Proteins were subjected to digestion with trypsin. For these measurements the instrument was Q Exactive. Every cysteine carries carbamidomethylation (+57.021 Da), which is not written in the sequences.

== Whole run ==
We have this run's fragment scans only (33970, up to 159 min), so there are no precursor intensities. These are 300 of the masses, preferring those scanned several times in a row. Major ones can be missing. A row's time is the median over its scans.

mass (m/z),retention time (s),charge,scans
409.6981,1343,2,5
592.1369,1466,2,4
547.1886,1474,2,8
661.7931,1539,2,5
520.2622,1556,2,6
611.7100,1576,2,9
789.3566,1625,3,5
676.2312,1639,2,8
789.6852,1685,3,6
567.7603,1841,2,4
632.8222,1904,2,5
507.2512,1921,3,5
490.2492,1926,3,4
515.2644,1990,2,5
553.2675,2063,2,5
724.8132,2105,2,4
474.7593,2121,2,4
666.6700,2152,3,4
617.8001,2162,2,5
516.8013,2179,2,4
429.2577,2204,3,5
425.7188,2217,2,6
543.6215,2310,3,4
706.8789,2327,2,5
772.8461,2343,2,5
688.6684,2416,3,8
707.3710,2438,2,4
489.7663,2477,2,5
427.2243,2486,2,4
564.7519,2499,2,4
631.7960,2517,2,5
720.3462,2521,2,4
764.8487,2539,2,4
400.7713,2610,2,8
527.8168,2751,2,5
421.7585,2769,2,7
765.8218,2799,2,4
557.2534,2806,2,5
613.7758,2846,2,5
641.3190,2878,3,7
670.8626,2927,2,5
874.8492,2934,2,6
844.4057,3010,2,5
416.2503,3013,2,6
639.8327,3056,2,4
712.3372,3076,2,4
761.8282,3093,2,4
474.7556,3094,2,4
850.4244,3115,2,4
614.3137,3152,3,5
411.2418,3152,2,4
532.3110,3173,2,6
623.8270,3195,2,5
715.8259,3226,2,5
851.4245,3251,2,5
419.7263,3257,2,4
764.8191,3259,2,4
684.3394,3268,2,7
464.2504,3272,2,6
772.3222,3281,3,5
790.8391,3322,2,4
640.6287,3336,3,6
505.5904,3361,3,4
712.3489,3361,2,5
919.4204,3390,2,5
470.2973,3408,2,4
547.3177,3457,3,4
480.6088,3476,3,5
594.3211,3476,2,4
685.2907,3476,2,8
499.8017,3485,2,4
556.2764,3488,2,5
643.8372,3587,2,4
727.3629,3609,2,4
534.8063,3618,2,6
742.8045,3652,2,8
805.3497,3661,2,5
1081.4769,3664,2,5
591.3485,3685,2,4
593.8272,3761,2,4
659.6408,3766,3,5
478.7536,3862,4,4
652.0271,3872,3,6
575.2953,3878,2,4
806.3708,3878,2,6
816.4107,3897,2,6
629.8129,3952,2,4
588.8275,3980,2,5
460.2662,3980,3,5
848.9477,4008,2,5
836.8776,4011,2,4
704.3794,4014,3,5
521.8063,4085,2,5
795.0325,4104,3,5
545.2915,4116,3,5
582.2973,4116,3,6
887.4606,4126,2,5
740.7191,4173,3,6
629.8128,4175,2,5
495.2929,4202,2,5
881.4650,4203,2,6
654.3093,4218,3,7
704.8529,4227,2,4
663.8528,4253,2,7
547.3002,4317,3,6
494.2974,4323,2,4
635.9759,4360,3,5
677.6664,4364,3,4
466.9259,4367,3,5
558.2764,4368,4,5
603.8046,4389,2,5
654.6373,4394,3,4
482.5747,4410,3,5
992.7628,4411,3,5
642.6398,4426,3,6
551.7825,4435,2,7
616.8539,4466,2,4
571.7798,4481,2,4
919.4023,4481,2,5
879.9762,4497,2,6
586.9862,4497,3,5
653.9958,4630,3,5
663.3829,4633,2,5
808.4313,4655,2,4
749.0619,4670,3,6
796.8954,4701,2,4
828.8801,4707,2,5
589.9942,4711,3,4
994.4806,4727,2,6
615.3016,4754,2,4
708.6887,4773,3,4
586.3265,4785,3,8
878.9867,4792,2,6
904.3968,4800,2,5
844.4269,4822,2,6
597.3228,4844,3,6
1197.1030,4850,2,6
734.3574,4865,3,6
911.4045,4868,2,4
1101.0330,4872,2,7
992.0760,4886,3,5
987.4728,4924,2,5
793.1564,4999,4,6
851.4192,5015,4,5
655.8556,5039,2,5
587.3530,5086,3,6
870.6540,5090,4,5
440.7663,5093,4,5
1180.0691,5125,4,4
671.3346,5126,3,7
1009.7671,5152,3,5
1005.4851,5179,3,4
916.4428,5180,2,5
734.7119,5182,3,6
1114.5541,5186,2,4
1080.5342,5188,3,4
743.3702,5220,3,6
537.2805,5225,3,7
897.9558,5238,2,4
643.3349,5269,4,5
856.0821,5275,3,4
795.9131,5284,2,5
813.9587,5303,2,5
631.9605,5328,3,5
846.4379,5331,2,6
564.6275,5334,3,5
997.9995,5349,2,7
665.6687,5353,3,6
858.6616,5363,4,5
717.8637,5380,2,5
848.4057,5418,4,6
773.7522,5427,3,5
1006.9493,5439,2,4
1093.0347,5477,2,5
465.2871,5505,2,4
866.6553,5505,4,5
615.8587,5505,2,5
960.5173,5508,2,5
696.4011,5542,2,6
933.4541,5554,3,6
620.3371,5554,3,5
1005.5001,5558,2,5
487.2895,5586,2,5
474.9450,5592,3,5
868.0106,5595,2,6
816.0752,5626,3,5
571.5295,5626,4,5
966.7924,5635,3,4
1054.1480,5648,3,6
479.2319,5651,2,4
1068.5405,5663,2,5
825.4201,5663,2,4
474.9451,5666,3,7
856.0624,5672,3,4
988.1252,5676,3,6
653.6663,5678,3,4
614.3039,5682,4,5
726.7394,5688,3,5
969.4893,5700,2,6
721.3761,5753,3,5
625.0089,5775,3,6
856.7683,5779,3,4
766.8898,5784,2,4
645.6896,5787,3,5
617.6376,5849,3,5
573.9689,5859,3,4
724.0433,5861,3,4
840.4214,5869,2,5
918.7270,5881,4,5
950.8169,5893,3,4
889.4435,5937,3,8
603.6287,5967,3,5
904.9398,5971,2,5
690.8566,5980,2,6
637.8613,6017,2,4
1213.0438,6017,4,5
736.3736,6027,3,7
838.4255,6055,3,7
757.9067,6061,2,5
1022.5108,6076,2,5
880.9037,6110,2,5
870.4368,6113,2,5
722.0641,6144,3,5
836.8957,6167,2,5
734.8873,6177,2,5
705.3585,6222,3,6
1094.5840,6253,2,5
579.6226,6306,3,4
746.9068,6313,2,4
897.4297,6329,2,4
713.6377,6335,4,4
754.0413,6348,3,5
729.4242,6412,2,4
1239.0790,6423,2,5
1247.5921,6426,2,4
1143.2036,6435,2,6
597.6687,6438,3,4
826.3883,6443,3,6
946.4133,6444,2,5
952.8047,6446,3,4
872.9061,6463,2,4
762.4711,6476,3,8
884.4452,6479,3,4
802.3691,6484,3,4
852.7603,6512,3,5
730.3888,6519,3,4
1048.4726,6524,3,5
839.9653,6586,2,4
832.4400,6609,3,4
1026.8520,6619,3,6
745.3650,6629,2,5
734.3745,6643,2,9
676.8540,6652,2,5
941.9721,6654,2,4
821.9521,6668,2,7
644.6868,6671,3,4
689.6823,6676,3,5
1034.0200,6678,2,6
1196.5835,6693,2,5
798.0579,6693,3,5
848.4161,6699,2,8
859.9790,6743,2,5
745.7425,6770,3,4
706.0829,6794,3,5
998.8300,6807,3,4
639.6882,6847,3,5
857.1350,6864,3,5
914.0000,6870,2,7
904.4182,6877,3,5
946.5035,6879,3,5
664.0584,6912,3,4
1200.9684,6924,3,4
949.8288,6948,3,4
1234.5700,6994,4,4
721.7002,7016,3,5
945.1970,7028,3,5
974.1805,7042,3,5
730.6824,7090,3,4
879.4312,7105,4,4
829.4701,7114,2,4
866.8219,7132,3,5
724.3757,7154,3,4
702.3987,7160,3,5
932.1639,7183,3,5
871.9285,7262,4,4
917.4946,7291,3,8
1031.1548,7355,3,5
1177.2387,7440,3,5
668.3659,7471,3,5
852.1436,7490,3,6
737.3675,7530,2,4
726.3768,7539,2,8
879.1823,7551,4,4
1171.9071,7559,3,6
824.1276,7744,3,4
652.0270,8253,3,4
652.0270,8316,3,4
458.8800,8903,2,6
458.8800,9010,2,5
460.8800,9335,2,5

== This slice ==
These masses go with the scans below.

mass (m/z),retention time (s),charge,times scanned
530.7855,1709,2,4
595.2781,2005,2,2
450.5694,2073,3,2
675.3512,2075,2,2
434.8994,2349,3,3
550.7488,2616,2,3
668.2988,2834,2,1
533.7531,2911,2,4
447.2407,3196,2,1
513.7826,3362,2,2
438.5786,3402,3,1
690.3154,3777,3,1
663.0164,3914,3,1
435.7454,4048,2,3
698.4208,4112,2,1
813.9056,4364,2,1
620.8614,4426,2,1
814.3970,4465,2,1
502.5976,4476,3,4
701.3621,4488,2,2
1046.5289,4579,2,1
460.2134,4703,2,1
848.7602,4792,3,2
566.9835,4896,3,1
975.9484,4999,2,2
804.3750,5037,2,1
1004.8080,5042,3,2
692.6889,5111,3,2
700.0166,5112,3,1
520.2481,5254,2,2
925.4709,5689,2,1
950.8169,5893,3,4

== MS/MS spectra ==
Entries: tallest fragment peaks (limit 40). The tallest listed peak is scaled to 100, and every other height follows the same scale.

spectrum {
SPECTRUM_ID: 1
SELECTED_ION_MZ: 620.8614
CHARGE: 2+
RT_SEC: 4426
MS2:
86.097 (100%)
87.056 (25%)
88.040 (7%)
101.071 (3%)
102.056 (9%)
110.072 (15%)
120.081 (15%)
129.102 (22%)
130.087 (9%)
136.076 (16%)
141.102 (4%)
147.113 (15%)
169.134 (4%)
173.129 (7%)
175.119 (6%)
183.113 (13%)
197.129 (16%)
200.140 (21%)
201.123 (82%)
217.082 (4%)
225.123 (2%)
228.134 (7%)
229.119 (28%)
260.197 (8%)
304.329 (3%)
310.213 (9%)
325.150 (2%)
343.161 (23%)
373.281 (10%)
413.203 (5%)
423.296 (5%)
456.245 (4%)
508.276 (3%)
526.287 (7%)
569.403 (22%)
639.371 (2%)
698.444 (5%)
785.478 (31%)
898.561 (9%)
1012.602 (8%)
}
Ion assignments: y1 +K (147.11), y2 +I (260.20), y3 +L (373.28), y5 +PV (569.40), y6 +E (698.44), y7 +S (785.48), y8 +I (898.56), y9 +N (1012.60), b2 +DL (229.12), b3 +N (343.16), b4 +I (456.25), y1-H2O (129.10), y1-NH3 (130.09), b3-H2O (325.15), a1 (88.04), a2 (201.12), int(PV-CO) (169.13), int(PV) (197.13), int(LN-CO) (200.14), int(SE) (217.08), int(LN) (228.13), int(PVL) (310.21), int(SEPV) (413.20), int(PVLI) (423.30), imm(L/I) (86.10), imm(N) (87.06), imm(E) (102.06)
Putative peptide: DLNISEPVLIK
How sure: secure

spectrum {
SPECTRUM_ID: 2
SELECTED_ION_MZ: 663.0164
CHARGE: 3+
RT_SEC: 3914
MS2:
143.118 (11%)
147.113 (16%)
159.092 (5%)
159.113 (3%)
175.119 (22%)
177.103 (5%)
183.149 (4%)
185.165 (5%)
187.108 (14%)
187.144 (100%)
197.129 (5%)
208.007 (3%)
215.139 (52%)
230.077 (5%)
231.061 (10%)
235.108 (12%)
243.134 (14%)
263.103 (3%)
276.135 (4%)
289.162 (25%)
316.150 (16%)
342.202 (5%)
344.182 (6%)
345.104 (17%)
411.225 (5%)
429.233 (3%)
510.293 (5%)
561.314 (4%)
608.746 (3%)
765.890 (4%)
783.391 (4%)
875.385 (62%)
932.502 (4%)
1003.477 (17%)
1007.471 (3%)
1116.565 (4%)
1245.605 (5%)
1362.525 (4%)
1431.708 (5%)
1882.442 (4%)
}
Ion assignments: y1 +R (175.12), y2 +N (289.16), y8 (875.39), y9 +K (1003.48), y10 +I (1116.57), y11 +E (1245.61), y13 +SV (1431.71), y14²⁺ +V (765.89), b2 +TL (215.14), b3 +E (344.18), b2-H2O (197.13), a2 (187.14), int(VS-CO) (159.11), int(VS) (187.11), int(DN) (230.08), int(LE) (243.13), int(SVE) (316.15), int(ELV) (342.20), int(ELVS) (429.23)
Putative peptide: TLELVSVEIKPSSEADNR
How sure: secure

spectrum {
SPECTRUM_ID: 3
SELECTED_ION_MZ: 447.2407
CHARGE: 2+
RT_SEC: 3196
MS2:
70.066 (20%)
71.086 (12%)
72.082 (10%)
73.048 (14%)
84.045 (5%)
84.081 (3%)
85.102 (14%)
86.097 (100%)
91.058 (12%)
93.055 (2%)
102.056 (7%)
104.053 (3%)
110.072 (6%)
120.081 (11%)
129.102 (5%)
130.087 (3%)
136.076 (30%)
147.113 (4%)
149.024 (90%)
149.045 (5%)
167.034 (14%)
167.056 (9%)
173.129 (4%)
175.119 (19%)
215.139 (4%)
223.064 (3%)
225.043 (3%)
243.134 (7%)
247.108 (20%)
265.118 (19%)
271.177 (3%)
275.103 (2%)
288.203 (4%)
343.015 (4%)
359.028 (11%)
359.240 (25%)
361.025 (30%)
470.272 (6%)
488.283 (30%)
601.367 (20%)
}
Ion assignments: y1 +R (175.12), y2 +L (288.20), y3 +A (359.24), y4 +E (488.28), y5 +L (601.37), y2-NH3 (271.18), y4-H2O (470.27), b2-H2O (275.10), a1 (102.06), a2 (265.12), int(LE-CO) (215.14), int(LE) (243.13), imm(E-H2O) (84.05), imm(L/I) (86.10), imm(Y) (136.08)
Putative peptide: EYLEALR
How sure: probable

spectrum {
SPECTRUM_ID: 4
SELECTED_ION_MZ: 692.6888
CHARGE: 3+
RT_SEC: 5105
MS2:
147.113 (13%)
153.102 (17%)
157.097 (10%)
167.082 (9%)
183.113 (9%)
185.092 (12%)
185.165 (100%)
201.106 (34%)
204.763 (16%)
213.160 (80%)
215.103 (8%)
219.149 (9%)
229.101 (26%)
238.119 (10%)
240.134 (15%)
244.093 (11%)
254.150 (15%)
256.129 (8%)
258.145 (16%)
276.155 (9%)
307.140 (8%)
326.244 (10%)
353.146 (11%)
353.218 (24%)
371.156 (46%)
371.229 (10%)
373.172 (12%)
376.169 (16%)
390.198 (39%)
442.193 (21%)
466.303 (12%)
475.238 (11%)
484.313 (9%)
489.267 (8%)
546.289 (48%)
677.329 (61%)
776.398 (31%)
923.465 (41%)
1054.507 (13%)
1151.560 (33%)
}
Ion assignments: y1 +K (147.11), y2 +E (276.16), y3 +N (390.20), y4 +V (489.27), y5 +G (546.29), y6 +M (677.33), y7 +V (776.40), y8 +F (923.47), y9 +M (1054.51), y10 +P (1151.56), b2 +VI (213.16), b3 +I (326.24), b5 +SA (484.31), y2-H2O (258.15), y3-NH3 (373.17), b5-H2O (466.30), a2 (185.17), int(GV) (157.10), int(PS-H2O) (167.08), int(PS) (185.09), int(PM-CO) (201.11), int(PM) (229.10), int(SAP-H2O) (238.12), int(NE) (244.09), int(SAP) (256.13), int(PSAD) (371.16), int(PMF) (376.17), int(PSADA) (442.19), int(PMFV) (475.24)
Putative peptide: VIISAPSADAPMFVMGVNEK
How sure: secure

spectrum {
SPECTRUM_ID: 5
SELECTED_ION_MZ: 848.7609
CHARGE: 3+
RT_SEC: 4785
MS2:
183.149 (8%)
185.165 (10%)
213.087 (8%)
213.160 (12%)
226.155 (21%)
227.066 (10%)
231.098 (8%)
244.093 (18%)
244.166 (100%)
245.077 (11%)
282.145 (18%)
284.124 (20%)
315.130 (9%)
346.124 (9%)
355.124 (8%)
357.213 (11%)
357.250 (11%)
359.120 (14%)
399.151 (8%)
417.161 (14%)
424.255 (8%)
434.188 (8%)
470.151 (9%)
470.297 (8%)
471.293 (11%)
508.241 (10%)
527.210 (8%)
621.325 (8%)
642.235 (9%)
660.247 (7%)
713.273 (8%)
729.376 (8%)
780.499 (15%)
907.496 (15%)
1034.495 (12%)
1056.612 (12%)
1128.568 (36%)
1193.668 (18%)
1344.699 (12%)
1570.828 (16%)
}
Ion assignments: y2 +PK (244.17), y3 +L (357.25), y4 +N (471.29), y7 +PIV (780.50), y9 +FE (1056.61), y10 +H (1193.67), y16²⁺ (907.50), b4 (417.16), b6 +QD (660.25), y2-H2O (226.16), b3-H2O (284.12), b4-H2O (399.15), b5-H2O (527.21), b6-H2O (642.24), b7-H2O (713.27), int(IV-CO) (185.17), int(TE-H2O) (213.09), int(IV) (213.16), int(ED-H2O) (227.07), int(TE) (231.10), int(DQ) (244.09), int(ED) (245.08), int(PPS) (282.15), int(QDA) (315.13), int(TED) (346.12), int(DQD) (359.12), int(PIVN) (424.26), int(PPSPE) (508.24), int(PPSPEI) (621.33)
Putative peptide: ATEDQDAPPSPEIHFEPIVNLPK
How sure: probable

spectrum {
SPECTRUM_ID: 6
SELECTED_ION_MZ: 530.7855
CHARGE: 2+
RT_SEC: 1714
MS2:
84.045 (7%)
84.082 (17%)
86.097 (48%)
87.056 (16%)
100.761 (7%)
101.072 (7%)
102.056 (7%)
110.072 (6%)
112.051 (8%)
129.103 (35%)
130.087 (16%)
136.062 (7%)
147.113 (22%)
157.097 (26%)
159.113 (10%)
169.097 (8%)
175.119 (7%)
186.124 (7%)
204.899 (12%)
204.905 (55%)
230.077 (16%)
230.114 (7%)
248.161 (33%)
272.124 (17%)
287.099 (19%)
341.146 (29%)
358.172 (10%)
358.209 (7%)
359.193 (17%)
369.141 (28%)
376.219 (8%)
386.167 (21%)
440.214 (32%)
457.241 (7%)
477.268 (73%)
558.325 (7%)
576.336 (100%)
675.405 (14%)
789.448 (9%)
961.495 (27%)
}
Ion assignments: y1 +K (147.11), y2 +T (248.16), y3 +Q (376.22), y4 +T (477.27), y5 +V (576.34), y6 +V (675.41), y7 +N (789.45), y9 +GD (961.50), b2 +VG (157.10), b3 +D (272.12), b4 +N (386.17), y1-NH3 (130.09), y3-H2O (358.21), y3-NH3 (359.19), y5-H2O (558.33), b4-NH3 (369.14), a2 (129.10), a4 (358.17), int(DN) (230.08), int(TQ) (230.11), int(GDN) (287.10), imm(Q-NH3) (84.05), imm(K-NH3) (84.08), imm(N) (87.06), imm(Q) (101.07)
Putative peptide: VGDNVVTQTK
How sure: secure

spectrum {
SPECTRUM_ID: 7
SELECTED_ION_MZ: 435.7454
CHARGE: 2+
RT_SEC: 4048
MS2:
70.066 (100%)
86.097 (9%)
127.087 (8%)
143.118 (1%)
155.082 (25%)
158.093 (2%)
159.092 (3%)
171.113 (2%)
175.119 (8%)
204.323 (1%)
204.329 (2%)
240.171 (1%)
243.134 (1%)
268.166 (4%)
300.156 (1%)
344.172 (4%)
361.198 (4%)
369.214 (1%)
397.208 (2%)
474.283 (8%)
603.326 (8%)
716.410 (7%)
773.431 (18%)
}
Ion assignments: y1 +R (175.12), y2 +W (361.20), y3 +I (474.28), y4 +E (603.33), y5 +L (716.41), y6 +G (773.43), b2 +PG (155.08), b3 +L (268.17), b4 +E (397.21), y1-NH3 (158.09), y2-NH3 (344.17), a2 (127.09), a3 (240.17), a4 (369.21), int(GL-CO) (143.12), int(GL) (171.11), int(LE) (243.13), int(GLE) (300.16), imm(P) (70.07), imm(L/I) (86.10), imm(W) (159.09)
Putative peptide: PGLEIWR
How sure: secure

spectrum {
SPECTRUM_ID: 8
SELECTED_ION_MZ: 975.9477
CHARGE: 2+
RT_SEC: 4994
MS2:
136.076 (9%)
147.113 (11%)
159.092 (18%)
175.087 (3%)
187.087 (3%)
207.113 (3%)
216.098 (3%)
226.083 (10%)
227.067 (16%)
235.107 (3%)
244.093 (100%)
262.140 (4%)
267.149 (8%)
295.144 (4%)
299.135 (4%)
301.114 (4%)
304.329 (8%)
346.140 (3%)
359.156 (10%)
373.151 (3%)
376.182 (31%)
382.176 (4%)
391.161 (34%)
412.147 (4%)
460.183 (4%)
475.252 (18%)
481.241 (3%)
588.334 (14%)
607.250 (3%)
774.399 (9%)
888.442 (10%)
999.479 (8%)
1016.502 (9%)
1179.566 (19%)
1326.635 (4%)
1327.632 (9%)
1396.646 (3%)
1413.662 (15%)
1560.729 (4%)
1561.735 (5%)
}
Ion assignments: y1 +K (147.11), y2 +D (262.14), y3 +N (376.18), y4 +V (475.25), y5 +L (588.33), y7 +GE (774.40), y8 +N (888.44), y9 +Q (1016.50), y10 +Y (1179.57), y11 +F (1326.64), y12 +S (1413.66), y13 +F (1560.73), b2 +DQ (244.09), b3 +F (391.16), y3-NH3 (359.16), y9-NH3 (999.48), y12-NH3 (1396.65), b2-H2O (226.08), b2-NH3 (227.07), b3-H2O (373.15), b5-H2O (607.25), a2 (216.10), int(FS-CO) (207.11), int(FS) (235.11), int(FF-CO) (267.15), int(FF) (295.14), int(NGE) (301.11), int(FFS) (382.18), imm(Y) (136.08), y13 13C (1561.74)
Putative peptide: DQFFSFYQNGELVNDK
How sure: secure

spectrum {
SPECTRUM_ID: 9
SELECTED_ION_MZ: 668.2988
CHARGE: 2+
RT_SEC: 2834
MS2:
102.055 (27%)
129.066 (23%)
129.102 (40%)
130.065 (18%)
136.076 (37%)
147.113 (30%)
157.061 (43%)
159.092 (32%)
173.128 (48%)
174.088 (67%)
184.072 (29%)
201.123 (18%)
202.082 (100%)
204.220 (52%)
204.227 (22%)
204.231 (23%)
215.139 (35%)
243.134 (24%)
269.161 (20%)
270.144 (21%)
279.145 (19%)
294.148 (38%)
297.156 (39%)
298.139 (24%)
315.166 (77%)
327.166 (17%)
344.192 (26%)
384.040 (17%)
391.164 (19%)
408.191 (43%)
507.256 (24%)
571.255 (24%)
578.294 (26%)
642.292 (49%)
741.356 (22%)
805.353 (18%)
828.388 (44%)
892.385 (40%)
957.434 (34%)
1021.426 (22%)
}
Ion assignments: y1 +K (147.11), y2 +M[Oxidation] (294.15), y3 +N (408.19), y4 +Y (571.26), y5 +A (642.29), y6 +Y (805.35), y7 +S (892.39), y8 +E (1021.43), b2 +NS (202.08), b3 +L (315.17), y1-H2O (129.10), y3-CH4SO (344.19), y3-NH3 (391.16), y4-CH4SO (507.26), y5-CH4SO (578.29), y6-CH4SO (741.36), y7-CH4SO (828.39), y8-CH4SO (957.43), b2-H2O (184.07), b3-H2O (297.16), b3-NH3 (298.14), a2 (174.09), int(SL-CO) (173.13), int(SL) (201.12), int(LE-CO) (215.14), int(LE) (243.13), imm(E) (102.06), imm(Y) (136.08)
Putative peptide: NSLESYAYNM[Oxidation]K
How sure: secure

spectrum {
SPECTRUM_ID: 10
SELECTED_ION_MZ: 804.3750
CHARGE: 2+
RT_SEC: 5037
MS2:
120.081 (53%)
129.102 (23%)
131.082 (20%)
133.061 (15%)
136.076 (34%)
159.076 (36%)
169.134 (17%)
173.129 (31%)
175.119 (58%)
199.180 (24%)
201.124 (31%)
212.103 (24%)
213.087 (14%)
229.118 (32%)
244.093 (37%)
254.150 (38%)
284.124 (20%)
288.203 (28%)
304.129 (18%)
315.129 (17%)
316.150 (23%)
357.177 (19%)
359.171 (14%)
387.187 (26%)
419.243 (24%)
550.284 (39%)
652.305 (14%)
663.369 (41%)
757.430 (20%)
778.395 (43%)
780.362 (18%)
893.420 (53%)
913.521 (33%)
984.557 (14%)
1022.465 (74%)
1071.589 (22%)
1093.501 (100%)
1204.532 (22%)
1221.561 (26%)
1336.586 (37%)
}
Ion assignments: y1 +R (175.12), y2 +L (288.20), y3 +M (419.24), y4 +M (550.28), y5 +I (663.37), y6 +D (778.40), y7 +D (893.42), y8 +E (1022.47), y9 +A (1093.50), y10 +Q (1221.56), y11 +D (1336.59), b2 +AS (159.08), b4 +LD (387.19), y10-NH3 (1204.53), b3-H2O (254.15), a2 (131.08), int(SL-CO) (173.13), int(SL) (201.12), int(LD) (229.12), int(DQ) (244.09), int(DQA) (315.13), int(SLD) (316.15), int(LDQ) (357.18)
Putative peptide: ASLDQAEDDIMMLR
How sure: secure

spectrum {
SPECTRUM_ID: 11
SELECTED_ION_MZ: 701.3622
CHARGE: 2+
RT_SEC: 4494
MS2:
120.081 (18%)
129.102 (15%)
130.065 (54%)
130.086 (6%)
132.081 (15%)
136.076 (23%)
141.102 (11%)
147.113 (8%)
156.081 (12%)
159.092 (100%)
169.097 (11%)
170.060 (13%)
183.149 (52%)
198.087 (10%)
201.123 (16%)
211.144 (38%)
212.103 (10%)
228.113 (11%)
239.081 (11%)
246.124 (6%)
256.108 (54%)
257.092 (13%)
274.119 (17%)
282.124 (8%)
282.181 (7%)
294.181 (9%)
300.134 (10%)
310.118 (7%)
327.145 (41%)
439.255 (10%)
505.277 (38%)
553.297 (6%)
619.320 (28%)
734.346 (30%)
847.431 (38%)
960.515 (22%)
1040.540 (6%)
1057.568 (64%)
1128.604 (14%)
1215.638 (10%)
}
Ion assignments: y1 +K (147.11), y2 +F (294.18), y4 +PN (505.28), y5 +N (619.32), y6 +D (734.35), y7 +I (847.43), y8 +L (960.52), y9 +P (1057.57), y10 +A (1128.60), y11 +S (1215.64), b2 +WS (274.12), y1-H2O (129.10), y1-NH3 (130.09), y9-NH3 (1040.54), b2-H2O (256.11), b3-H2O (327.15), a2 (246.12), int(AP-CO) (141.10), int(AP) (169.10), int(PL-CO) (183.15), int(PL) (211.14), int(NP) (212.10), int(APL) (282.18), int(PLID) (439.26), int(PLIDN) (553.30), imm(F) (120.08), imm(W) (159.09)
Putative peptide: WSAPLIDNPNFK
How sure: secure

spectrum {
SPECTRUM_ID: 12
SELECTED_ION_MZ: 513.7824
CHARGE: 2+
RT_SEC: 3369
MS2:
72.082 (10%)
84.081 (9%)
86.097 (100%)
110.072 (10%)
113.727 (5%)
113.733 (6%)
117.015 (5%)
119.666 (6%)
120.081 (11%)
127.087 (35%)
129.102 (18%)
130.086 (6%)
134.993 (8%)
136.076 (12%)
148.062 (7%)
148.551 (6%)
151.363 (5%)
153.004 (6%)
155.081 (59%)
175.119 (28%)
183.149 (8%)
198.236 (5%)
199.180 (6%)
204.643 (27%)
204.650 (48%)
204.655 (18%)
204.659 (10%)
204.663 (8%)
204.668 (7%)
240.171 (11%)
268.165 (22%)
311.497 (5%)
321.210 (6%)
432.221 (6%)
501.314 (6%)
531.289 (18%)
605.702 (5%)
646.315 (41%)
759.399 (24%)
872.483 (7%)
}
Ion assignments: y1 +R (175.12), y4 +AAD (432.22), y5 +V (531.29), y6 +D (646.32), y7 +L (759.40), y8 +L (872.48), b2 +GP (155.08), b3 +L (268.17), a2 (127.09), a3 (240.17), imm(V) (72.08), imm(L/I) (86.10)
Putative peptide: GPLLDVAADR
How sure: secure

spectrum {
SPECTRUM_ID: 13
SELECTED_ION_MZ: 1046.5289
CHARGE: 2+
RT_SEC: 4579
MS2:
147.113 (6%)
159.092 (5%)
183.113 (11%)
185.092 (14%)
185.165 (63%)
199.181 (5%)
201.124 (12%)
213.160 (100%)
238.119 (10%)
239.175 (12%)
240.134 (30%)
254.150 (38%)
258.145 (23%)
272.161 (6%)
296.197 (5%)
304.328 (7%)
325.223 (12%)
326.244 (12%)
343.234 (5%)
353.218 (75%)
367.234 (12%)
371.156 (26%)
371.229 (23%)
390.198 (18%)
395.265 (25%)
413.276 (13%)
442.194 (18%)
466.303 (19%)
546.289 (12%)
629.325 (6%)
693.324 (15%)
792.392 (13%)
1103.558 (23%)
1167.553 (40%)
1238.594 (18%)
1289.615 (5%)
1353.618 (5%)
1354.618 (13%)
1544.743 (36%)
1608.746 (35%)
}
Relative to scan 4, this peptide measures about 16.00 Da heavier. The peaks in common include scan 4's b2, b3, y1, y3 and y5. Shifted by that mass: scan 4's y6 to 693.32, y7 to 792.39, y10 to 1167.55.
Ion assignments: y1 +K (147.11), y3 +NE (390.20), y5 +GV (546.29), y6 +M[Oxidation] (693.32), y7 +V (792.39), y10 +PMF (1167.55), y11 +A (1238.59), y12 +D (1353.62), y15 +PSA (1608.75), b2 +VI (213.16), b3 +I (326.24), b4 +S (413.28), y2-H2O (258.15), y6-CH4SO (629.33), y10-CH4SO (1103.56), y12-CH4SO (1289.62), y15-CH4SO (1544.74), b4-H2O (395.27), b5-H2O (466.30), a2 (185.17), int(IS-H2O) (183.11), int(PS) (185.09), int(IS) (201.12), int(ISA-H2O) (254.15), int(ISA) (272.16), int(PSAD) (371.16), int(PSADA) (442.19)
Putative peptide: VIISAPSADAPMFVM[Oxidation]GVNEK
How sure: secure

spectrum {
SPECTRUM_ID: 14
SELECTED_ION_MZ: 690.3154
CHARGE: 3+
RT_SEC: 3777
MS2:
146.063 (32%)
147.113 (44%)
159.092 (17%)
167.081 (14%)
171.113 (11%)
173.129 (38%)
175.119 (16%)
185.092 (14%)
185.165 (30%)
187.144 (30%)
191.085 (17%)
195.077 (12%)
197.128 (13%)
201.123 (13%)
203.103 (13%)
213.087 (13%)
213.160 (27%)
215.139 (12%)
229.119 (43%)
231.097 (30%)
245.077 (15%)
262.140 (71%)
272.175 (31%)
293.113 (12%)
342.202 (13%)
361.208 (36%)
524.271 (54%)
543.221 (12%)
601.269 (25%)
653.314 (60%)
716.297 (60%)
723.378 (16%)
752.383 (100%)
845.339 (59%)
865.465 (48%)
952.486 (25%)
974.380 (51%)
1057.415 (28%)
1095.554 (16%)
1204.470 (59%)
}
Ion assignments: y1 +K (147.11), y2 +D (262.14), y3 +V (361.21), y4 +Y (524.27), y5 +E (653.31), y6 +V (752.38), y7 +I (865.47), y9 +TE (1095.55), b5 (601.27), b6 +D (716.30), b7 +E (845.34), b8 +E (974.38), b10 +TE (1204.47), b9-H2O (1057.42), int(IV-CO) (185.17), int(VE-CO) (201.12), int(ET-CO) (203.10), int(ET-H2O) (213.09), int(IV) (213.16), int(VE) (229.12), int(ET) (231.10), int(ED) (245.08), int(EY) (293.11), int(EIV) (342.20)
Putative peptide: SNRNEDEETEIVEYVDK
How sure: secure

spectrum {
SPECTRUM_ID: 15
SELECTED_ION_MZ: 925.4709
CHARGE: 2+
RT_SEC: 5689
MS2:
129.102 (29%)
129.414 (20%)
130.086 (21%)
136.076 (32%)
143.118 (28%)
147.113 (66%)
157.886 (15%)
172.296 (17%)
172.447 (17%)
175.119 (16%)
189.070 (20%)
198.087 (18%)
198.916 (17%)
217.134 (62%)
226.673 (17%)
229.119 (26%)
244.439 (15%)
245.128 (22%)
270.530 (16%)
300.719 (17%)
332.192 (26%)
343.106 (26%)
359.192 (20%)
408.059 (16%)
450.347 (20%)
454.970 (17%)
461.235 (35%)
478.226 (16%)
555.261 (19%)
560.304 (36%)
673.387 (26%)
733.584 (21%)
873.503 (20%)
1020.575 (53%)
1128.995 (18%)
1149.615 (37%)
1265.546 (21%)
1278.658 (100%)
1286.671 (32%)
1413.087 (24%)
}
Ion assignments: y1 +K (147.11), y3 +GQ (332.19), y4 +E (461.24), y5 +V (560.30), y6 +L (673.39), y8 +SL (873.50), y9 +F (1020.58), y10 +E (1149.62), y11 +E (1278.66), b2 +MG (189.07), y1-H2O (129.10), y1-NH3 (130.09), b6-NH3 (555.26), int(VE) (229.12)
Putative peptide: MGIGNVEEFSLLVEGQK
How sure: secure

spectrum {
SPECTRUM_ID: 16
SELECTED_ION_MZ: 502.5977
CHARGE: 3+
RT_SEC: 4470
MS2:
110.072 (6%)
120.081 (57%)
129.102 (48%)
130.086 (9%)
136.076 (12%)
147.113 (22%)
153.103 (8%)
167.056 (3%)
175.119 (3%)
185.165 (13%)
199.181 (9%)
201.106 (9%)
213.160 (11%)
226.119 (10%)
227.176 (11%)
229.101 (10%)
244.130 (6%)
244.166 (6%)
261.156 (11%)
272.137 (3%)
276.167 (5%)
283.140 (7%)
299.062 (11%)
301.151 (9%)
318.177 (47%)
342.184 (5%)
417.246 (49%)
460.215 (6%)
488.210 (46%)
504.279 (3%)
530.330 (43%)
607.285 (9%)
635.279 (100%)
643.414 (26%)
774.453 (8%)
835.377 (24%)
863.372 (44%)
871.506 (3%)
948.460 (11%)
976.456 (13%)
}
Ion assignments: y1 +K (147.11), y2 +N (261.16), y3 +G (318.18), y4 +V (417.25), y5 +L (530.33), y6 +I (643.41), y7 +M (774.45), y8 +P (871.51), b2 +DR (272.14), b4 +SE (488.21), b5 +F (635.28), b7 +PM (863.37), b8 +I (976.46), y1-H2O (129.10), y1-NH3 (130.09), y2-NH3 (244.13), y3-NH3 (301.15), a4 (460.22), a5 (607.29), a7 (835.38), a8 (948.46), int(LV-CO) (185.17), int(IL-CO) (199.18), int(PM-CO) (201.11), int(LV) (213.16), int(IL) (227.18), int(PM) (229.10), int(PMI) (342.18), imm(F) (120.08)
Putative peptide: DRSEFPMILVGNK
How sure: secure

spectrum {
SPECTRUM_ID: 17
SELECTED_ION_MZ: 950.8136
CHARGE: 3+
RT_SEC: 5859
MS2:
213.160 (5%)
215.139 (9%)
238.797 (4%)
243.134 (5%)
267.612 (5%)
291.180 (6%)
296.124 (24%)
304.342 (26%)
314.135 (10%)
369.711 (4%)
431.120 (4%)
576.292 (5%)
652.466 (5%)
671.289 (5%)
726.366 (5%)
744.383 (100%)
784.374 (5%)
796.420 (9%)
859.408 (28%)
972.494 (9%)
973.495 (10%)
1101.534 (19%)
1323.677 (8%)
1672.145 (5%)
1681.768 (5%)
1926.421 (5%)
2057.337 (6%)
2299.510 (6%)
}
Ion assignments: y5 (576.29), y7 +PA (744.38), y8 +D (859.41), y9 +L (972.49), y10 +E (1101.53), b9 (796.42), b14 (1323.68), int(LT) (215.14), int(EL) (243.13), int(PSE-H2O) (296.12), int(PSE) (314.14), y9 13C (973.50)
Putative peptide: AGAPLTEGVEVALDPSELELDPAAMQAR
How sure: probable

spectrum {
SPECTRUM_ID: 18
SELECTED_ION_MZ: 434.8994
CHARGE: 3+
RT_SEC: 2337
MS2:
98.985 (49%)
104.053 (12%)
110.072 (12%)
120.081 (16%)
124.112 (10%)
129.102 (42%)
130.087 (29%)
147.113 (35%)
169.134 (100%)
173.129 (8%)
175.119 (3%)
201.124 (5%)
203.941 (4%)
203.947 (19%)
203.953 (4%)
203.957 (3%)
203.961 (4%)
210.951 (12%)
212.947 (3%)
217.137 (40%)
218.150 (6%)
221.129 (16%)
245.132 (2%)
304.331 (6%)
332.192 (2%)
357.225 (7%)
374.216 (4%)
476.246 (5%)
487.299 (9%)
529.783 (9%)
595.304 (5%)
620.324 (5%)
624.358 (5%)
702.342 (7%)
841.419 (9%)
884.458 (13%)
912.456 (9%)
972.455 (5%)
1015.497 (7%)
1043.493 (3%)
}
Ion assignments: y1 +K (147.11), y2 +A (218.15), y4 +GG (332.19), y6 +GS (476.25), y8 +PE (702.34), y11²⁺ +SLR (529.78), y12²⁺ +M (595.30), b2 +LM (245.13), y1-H2O (129.10), y1-NH3 (130.09), y2-NH3 (201.12), y9-NH3 (841.42), a2 (217.14), int(SLR) (357.23), imm(M) (104.05)
Putative peptide: LMSLRPEGSGGAK
How sure: secure

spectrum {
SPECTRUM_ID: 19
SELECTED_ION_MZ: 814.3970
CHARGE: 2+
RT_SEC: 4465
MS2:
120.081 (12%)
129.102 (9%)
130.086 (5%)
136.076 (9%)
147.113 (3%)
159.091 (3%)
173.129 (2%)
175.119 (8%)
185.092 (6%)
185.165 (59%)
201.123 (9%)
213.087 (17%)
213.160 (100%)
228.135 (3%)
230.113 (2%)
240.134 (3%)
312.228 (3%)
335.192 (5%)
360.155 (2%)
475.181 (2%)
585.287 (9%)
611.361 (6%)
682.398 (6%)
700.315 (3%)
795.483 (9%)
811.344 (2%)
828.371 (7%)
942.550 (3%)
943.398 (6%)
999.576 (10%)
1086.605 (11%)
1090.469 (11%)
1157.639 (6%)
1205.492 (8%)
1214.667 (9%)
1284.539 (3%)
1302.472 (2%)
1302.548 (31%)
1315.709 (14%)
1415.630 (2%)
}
Ion assignments: y1 +K (147.11), y3 +ST (335.19), y5 +SY (585.29), y6 +D (700.32), y7 +Q (828.37), y8 +N[Deamidated] (943.40), y9 +F (1090.47), y10 +D (1205.49), y11 +P (1302.55), y12 +I (1415.63), b2 +LV (213.16), y1-H2O (129.10), y1-NH3 (130.09), y7-NH3 (811.34), y11-H2O (1284.54), a2 (185.17), int(PD-CO) (185.09), int(PD) (213.09), int(PDF) (360.16), int(PDFN[Deamidated]) (475.18), imm(F) (120.08), imm(Y) (136.08)
Putative peptide: LVIPDFN[Deamidated]QDSYSTK
How sure: secure

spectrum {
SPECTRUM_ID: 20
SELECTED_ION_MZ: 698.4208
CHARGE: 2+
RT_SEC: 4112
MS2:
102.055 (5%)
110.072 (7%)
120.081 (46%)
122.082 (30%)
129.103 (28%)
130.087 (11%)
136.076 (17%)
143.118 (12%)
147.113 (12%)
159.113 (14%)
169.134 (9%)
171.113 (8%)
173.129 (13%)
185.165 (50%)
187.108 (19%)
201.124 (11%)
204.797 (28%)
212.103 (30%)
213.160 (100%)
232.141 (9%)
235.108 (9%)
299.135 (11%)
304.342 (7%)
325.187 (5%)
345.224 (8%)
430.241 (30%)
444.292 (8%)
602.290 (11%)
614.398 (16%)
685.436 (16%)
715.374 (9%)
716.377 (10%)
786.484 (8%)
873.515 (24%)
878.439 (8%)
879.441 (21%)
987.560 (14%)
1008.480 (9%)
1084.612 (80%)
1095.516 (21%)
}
Ion assignments: y2 +GR (232.14), y3 +I (345.22), y4 +V (444.29), y6 +GL (614.40), y7 +A (685.44), y8 +T (786.48), y9 +S (873.52), y10 +N (987.56), y11 +P (1084.61), b2 +IV (213.16), a2 (185.17), int(GL-CO) (143.12), int(GL) (171.11), int(PN) (212.10), int(PNS) (299.14)
Putative peptide: IVVPNSTAGLVIGR
How sure: secure

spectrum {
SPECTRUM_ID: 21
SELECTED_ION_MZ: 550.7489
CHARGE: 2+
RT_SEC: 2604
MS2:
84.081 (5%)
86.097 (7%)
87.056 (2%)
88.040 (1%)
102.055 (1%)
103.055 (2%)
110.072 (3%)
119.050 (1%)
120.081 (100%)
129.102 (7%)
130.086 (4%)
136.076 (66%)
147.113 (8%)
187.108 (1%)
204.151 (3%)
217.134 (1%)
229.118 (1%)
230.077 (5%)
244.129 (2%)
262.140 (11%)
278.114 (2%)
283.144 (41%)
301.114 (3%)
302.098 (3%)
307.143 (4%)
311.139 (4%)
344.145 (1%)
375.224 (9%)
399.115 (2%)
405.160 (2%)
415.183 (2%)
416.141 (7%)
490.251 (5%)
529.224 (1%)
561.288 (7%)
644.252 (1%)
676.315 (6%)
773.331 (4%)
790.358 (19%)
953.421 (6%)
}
Ion assignments: y1 +K (147.11), y2 +D (262.14), y3 +L (375.22), y4 +D (490.25), y5 +A (561.29), y6 +D (676.32), y7 +N (790.36), y8 +Y (953.42), b2 +FY (311.14), y1-H2O (129.10), y1-NH3 (130.09), y2-H2O (244.13), y7-NH3 (773.33), a2 (283.14), int(DL) (229.12), int(ND) (230.08), int(YN) (278.11), int(NDA) (301.11), int(DAD) (302.10), int(DLD) (344.15), int(DADL) (415.18), int(NDAD) (416.14), imm(K-NH3) (84.08), imm(L/I) (86.10), imm(N) (87.06), imm(D) (88.04), imm(F) (120.08), imm(Y) (136.08)
Putative peptide: FYNDADLDK
How sure: secure

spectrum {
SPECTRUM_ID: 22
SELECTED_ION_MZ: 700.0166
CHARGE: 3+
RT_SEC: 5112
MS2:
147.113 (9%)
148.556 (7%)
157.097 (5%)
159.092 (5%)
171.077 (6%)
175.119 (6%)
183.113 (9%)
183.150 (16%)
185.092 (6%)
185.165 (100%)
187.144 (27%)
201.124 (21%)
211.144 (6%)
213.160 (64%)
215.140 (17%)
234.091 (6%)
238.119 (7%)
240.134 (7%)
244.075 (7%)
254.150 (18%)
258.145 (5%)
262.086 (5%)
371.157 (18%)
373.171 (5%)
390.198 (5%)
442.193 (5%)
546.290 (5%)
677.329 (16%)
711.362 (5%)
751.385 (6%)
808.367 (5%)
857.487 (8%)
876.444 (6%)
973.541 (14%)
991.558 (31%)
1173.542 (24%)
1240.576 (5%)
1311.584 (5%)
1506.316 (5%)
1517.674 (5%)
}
Ion assignments: y1 +K (147.11), y3 +NE (390.20), y5 +GV (546.29), y6 +M (677.33), y14 (1517.67), b2 +VI (213.16), b9 (876.44), y2-H2O (258.15), y3-NH3 (373.17), a2 (185.17), int(GV) (157.10), int(IS-H2O) (183.11), int(PS) (185.09), int(IS) (201.12)
Putative peptide: VIISAPSADAPMFVMGVNEK and a sodium ion in place of a proton (+21.982 Da), position not fixed by the fragments
How sure: uncertain

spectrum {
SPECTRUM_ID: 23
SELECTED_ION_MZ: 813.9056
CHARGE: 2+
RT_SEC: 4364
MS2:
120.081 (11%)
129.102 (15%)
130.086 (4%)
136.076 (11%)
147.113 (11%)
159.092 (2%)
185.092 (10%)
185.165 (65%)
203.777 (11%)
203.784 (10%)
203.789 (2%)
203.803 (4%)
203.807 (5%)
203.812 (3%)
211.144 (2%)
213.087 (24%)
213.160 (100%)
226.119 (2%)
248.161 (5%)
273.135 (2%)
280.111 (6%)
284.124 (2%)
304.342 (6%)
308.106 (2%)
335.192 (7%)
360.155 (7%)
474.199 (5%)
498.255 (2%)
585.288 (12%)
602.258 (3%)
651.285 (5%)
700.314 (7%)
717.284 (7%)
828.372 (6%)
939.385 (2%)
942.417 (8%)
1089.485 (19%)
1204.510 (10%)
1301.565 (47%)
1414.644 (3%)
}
Relative to scan 19, this peptide measures about 0.98 Da lighter. The peaks in common include scan 19's b2, y1, y3, y5, y6 and y7. Shifted by that mass: that scan's y8 to 942.42, y9 to 1089.49, y10 to 1204.51, y11 to 1301.57, y12 to 1414.64.
Ion assignments: y1 +K (147.11), y2 +T (248.16), y3 +S (335.19), y4 +Y (498.26), y5 +S (585.29), y6 +D (700.31), y7 +Q (828.37), y8 +N (942.42), y9 +F (1089.49), y10 +D (1204.51), y11 +P (1301.57), y11²⁺ (651.29), y12 +I (1414.64), b2 +LV (213.16), y1-H2O (129.10), y1-NH3 (130.09), a2 (185.17), int(PD-CO) (185.09), int(IP) (211.14), int(PD) (213.09), int(PDF) (360.16), int(PDFN) (474.20), int(PDFNQ) (602.26), int(PDFNQD) (717.28), imm(F) (120.08), imm(Y) (136.08)
Putative peptide: LVIPDFNQDSYSTK
How sure: secure

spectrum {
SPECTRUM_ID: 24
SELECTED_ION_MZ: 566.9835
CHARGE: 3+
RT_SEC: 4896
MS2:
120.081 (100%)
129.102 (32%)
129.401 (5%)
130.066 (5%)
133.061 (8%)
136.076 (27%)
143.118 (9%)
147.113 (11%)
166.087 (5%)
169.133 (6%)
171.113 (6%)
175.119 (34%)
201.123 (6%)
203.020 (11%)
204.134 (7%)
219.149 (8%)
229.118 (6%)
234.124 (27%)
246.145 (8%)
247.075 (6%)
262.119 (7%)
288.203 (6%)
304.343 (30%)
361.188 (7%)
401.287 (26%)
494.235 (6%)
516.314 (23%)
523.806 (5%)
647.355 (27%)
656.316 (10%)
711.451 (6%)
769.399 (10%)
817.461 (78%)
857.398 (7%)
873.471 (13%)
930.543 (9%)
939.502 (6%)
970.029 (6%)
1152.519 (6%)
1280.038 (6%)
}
Ion assignments: y1 +R (175.12), y2 +I (288.20), y3 +I (401.29), y4 +D (516.31), y5 +M (647.36), y7 +GI (817.46), y8 +I (930.54), b5 (656.32), b6 +I (769.40), b8 +IG (939.50), int(IG-CO) (143.12), int(IG) (171.11), int(DI-CO) (201.12), int(DI) (229.12), int(MD) (247.08), int(HENI) (494.24), imm(F) (120.08)
Putative peptide: FKHENIIGIMDIIR
How sure: secure

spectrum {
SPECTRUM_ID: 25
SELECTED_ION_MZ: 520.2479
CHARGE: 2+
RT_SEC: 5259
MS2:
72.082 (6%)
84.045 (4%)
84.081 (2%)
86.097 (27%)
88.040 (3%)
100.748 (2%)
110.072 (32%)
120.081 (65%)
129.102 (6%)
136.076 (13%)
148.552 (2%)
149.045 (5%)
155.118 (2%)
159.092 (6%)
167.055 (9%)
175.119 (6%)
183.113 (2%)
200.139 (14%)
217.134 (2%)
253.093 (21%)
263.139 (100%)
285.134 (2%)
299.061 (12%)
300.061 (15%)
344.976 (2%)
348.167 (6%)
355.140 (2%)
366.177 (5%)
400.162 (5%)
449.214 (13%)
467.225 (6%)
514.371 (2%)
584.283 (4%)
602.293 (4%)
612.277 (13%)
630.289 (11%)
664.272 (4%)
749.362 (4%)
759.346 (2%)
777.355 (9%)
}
Ion assignments: y2 +PF (263.14), b2 +HD (253.09), b3 +L (366.18), b4 +T (467.23), b5 +Y (630.29), b6 +F (777.36), b3-H2O (348.17), b4-H2O (449.21), b5-H2O (612.28), b6-H2O (759.35), a5 (602.29), a6 (749.36), imm(L/I) (86.10), imm(D) (88.04), imm(H) (110.07), imm(F) (120.08), imm(Y) (136.08)
Putative peptide: HDLTYFPF
How sure: secure

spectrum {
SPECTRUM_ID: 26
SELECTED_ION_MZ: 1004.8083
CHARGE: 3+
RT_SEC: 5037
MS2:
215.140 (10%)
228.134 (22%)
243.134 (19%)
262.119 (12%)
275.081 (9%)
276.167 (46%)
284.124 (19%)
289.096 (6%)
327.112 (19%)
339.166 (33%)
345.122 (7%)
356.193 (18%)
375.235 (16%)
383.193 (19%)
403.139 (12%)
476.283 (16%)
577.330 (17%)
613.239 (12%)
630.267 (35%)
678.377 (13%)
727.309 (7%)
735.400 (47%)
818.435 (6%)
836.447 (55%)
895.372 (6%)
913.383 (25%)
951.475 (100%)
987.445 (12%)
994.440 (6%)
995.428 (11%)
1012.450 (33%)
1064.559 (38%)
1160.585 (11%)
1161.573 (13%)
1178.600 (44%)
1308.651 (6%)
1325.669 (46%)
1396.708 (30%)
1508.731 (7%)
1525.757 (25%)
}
Ion assignments: y2 +TR (276.17), y3 +V (375.24), y4 +T (476.28), y5 +T (577.33), y6 +T (678.38), y7 +G (735.40), y8 +T (836.45), y9 +D (951.48), y10 +L (1064.56), y11 +N (1178.60), y12 +F (1325.67), y13 +A (1396.71), y14 +E (1525.76), b2 +QV (228.13), b3 +Q (356.19), b5 +CN (630.27), b8 +PGE (913.38), b9 +V (1012.45), y8-H2O (818.44), y11-H2O (1160.59), y11-NH3 (1161.57), y12-NH3 (1308.65), y14-NH3 (1508.73), b3-NH3 (339.17), b5-NH3 (613.24), b8-H2O (895.37), b9-H2O (994.44), b9-NH3 (995.43), int(TL) (215.14), int(LE) (243.13), int(FN) (262.12), int(CN) (275.08), int(PGE) (284.12), int(QC) (289.10), int(PGEV) (383.19), int(QCN) (403.14)
Putative peptide: QVQCNPGEVCTTLEAFNLDTGTTTVTR
How sure: secure

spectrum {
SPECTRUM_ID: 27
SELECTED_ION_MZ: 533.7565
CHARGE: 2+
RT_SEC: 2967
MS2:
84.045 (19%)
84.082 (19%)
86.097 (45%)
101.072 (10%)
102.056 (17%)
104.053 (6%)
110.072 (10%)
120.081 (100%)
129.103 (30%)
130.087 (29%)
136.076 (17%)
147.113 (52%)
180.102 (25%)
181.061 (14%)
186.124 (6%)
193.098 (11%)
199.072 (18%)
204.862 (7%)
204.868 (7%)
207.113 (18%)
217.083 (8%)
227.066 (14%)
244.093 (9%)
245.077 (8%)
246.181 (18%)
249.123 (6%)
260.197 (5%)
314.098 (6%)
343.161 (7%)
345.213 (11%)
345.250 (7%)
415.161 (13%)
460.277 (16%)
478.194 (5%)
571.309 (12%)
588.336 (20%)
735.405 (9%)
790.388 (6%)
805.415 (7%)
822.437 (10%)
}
Ion assignments: y1 +K (147.11), y2 +V (246.18), y3 +V (345.25), y4 +D (460.28), y5 +Q (588.34), y6 +F (735.41), y7 +S (822.44), b2 +ED (245.08), y1-H2O (129.10), y1-NH3 (130.09), y5-NH3 (571.31), y7-NH3 (805.42), b2-H2O (227.07), b3-H2O (314.10), a1 (102.06), a2 (217.08), int(QD) (244.09), int(QDV) (343.16), int(DSFQ) (478.19), imm(E-H2O) (84.05), imm(K-NH3) (84.08), imm(Q) (101.07), imm(F) (120.08)
Putative peptide: EDSFQDVVK
How sure: secure

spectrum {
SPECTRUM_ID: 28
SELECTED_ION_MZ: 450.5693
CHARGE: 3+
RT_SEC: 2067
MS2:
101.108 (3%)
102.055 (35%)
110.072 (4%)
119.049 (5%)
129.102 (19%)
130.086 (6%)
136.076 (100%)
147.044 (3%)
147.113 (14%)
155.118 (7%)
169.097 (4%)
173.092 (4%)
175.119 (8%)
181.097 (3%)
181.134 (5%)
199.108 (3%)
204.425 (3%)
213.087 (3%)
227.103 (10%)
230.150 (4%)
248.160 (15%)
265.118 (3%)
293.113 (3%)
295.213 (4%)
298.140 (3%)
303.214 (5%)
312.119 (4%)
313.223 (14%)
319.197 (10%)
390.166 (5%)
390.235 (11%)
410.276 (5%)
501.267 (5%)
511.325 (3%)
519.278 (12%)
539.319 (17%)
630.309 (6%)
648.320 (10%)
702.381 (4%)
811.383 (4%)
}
Ion assignments: y1 +K (147.11), y2 +T (248.16), y3 +A (319.20), y4 +A (390.24), y5 +E (519.28), y6 +E (648.32), y7 +Y (811.38), b3 +KLA (313.22), b4 +P (410.28), b5 +E (539.32), b6 +Y (702.38), y1-H2O (129.10), y1-NH3 (130.09), y2-H2O (230.15), y5-H2O (501.27), y6-H2O (630.31), b3-H2O (295.21), a1 (101.11), a5 (511.33), int(AP) (169.10), int(AT) (173.09), int(PE-CO) (199.11), int(PE) (227.10), int(EY-CO) (265.12), int(EY) (293.11), int(APE) (298.14), int(PEY) (390.17), imm(E) (102.06), imm(Y) (136.08)
Putative peptide: KLAPEYEEAATK
How sure: secure

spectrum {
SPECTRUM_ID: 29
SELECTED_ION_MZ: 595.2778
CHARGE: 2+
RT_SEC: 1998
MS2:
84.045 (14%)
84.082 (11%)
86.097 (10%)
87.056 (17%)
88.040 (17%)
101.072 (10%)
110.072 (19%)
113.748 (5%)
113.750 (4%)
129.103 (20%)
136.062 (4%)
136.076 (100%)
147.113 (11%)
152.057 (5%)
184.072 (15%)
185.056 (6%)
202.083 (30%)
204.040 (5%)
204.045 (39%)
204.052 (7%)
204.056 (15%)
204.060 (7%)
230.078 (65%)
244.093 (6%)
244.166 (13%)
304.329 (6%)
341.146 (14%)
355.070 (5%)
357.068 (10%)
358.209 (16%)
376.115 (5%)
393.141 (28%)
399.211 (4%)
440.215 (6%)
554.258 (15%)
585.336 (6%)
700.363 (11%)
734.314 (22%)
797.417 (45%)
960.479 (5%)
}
Ion assignments: y1 +K (147.11), y2 +P (244.17), y3 +N (358.21), y5 +QV (585.34), y6 +D (700.36), y7 +P (797.42), y7²⁺ (399.21), y8 +Y (960.48), b2 +ND (230.08), b3 +Y (393.14), y1-H2O (129.10), b3-NH3 (376.12), a1 (87.06), a2 (202.08), int(DQ) (244.09), int(PDQ) (341.15), int(PDQV) (440.22), int(PDQVN) (554.26), imm(Q-NH3) (84.05), imm(K-NH3) (84.08), imm(D) (88.04), imm(Q) (101.07), imm(Y) (136.08)
Putative peptide: NDYPDQVNPK
How sure: secure

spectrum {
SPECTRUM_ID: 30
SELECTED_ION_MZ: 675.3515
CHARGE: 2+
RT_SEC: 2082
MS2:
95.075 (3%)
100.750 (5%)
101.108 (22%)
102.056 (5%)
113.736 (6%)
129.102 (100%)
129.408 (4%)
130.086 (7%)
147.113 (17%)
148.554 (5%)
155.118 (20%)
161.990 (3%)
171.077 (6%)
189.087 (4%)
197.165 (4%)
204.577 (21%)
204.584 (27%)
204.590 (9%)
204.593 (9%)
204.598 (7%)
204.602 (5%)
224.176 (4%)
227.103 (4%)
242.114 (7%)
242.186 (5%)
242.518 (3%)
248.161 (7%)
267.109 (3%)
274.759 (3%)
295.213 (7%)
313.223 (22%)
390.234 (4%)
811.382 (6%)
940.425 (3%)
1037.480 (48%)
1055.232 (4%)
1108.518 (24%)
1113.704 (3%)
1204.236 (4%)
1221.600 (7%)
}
Same neutral mass as scan 28, at another charge and at about the same time. Shared peaks include scan 28's b3, y1, y2, y4 and y7.
Ion assignments: y1 +K (147.11), y2 +T (248.16), y4 +AA (390.23), y7 +YEE (811.38), y8 +E (940.43), y9 +P (1037.48), y10 +A (1108.52), y11 +L (1221.60), b2 +KL (242.19), b3 +A (313.22), y1-H2O (129.10), y1-NH3 (130.09), b2-H2O (224.18), b3-H2O (295.21), a1 (101.11), imm(E) (102.06)
Putative peptide: KLAPEYEEAATK
How sure: secure

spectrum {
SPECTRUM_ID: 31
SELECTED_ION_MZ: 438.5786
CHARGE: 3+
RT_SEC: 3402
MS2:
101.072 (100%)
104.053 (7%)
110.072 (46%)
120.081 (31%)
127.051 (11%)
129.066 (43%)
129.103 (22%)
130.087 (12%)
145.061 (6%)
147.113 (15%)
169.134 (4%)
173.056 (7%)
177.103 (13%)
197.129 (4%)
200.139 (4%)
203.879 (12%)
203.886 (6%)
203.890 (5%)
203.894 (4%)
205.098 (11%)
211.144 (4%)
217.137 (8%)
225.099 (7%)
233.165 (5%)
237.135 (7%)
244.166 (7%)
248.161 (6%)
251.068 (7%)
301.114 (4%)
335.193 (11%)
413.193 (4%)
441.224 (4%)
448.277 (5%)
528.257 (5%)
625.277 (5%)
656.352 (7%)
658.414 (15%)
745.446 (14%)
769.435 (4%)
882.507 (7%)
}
Ion assignments: y1 +K (147.11), y2 +T (248.16), y3 +S (335.19), y4 +L (448.28), y6 +PL (658.41), y7 +S (745.45), y8 +H (882.51), b2 +GA (129.07), y1-H2O (129.10), y1-NH3 (130.09), a2 (101.07), int(GF-CO) (177.10), int(GF) (205.10), int(PL) (211.14), int(HS) (225.10), int(VH) (237.14), int(GFVH) (441.22), imm(H) (110.07), imm(F) (120.08)
Putative peptide: GAGFVHSPLLSTK
How sure: secure

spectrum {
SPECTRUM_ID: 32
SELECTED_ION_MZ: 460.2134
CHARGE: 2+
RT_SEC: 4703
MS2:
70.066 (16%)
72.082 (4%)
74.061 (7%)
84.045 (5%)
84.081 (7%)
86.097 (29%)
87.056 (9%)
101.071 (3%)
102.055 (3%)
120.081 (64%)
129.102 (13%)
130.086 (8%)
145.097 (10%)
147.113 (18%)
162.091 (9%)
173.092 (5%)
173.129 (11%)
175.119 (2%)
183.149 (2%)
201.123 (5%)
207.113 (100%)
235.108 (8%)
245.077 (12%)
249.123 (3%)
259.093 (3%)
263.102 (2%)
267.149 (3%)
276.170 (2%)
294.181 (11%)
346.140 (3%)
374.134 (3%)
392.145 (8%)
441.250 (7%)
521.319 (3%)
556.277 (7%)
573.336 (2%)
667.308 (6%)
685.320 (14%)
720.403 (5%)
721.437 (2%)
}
Ion assignments: y1 +K (147.11), y2 +F (294.18), y3 +F (441.25), y4 +D (556.28), y5 +E (685.32), b2 +SF (235.11), y1-H2O (129.10), y1-NH3 (130.09), y2-H2O (276.17), y5-H2O (667.31), b3-H2O (346.14), a2 (207.11), int(ED) (245.08), int(DF) (263.10), int(FED-H2O) (374.13), int(FED) (392.15), imm(E-H2O) (84.05), imm(K-NH3) (84.08), imm(E) (102.06), imm(F) (120.08)
Putative peptide: SFEDFFK
How sure: secure

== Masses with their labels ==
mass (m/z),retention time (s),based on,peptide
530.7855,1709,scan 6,VGDNVVTQTK
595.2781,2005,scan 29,NDYPDQVNPK
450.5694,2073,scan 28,KLAPEYEEAATK
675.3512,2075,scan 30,KLAPEYEEAATK
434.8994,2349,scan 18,LMSLRPEGSGGAK
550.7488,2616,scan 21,FYNDADLDK
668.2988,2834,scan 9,NSLESYAYNM[Oxidation]K
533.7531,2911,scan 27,EDSFQDVVK
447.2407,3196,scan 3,EYLEALR
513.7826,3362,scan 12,GPLLDVAADR
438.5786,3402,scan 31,GAGFVHSPLLSTK
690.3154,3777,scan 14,SNRNEDEETEIVEYVDK
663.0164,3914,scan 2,TLELVSVEIKPSSEADNR
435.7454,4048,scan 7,PGLEIWR
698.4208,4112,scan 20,IVVPNSTAGLVIGR
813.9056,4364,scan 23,LVIPDFNQDSYSTK
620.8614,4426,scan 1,DLNISEPVLIK
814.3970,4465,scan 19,LVIPDFN[Deamidated]QDSYSTK
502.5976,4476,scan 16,DRSEFPMILVGNK
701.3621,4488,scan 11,WSAPLIDNPNFK
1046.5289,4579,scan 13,VIISAPSADAPMFVM[Oxidation]GVNEK
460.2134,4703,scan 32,SFEDFFK
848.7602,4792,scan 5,ATEDQDAPPSPEIHFEPIVNLPK
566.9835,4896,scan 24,FKHENIIGIMDIIR
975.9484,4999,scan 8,DQFFSFYQNGELVNDK
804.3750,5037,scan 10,ASLDQAEDDIMMLR
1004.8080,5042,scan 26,QVQCNPGEVCTTLEAFNLDTGTTTVTR
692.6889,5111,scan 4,VIISAPSADAPMFVMGVNEK
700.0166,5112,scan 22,VIISAPSADAPMFVMGVNEK + a sodium ion in place of a proton (+21.982 Da) (site open) (only a guess)
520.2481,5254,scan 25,HDLTYFPF
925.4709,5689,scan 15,MGIGNVEEFSLLVEGQK
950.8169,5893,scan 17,AGAPLTEGVEVALDPSELELDPAAMQAR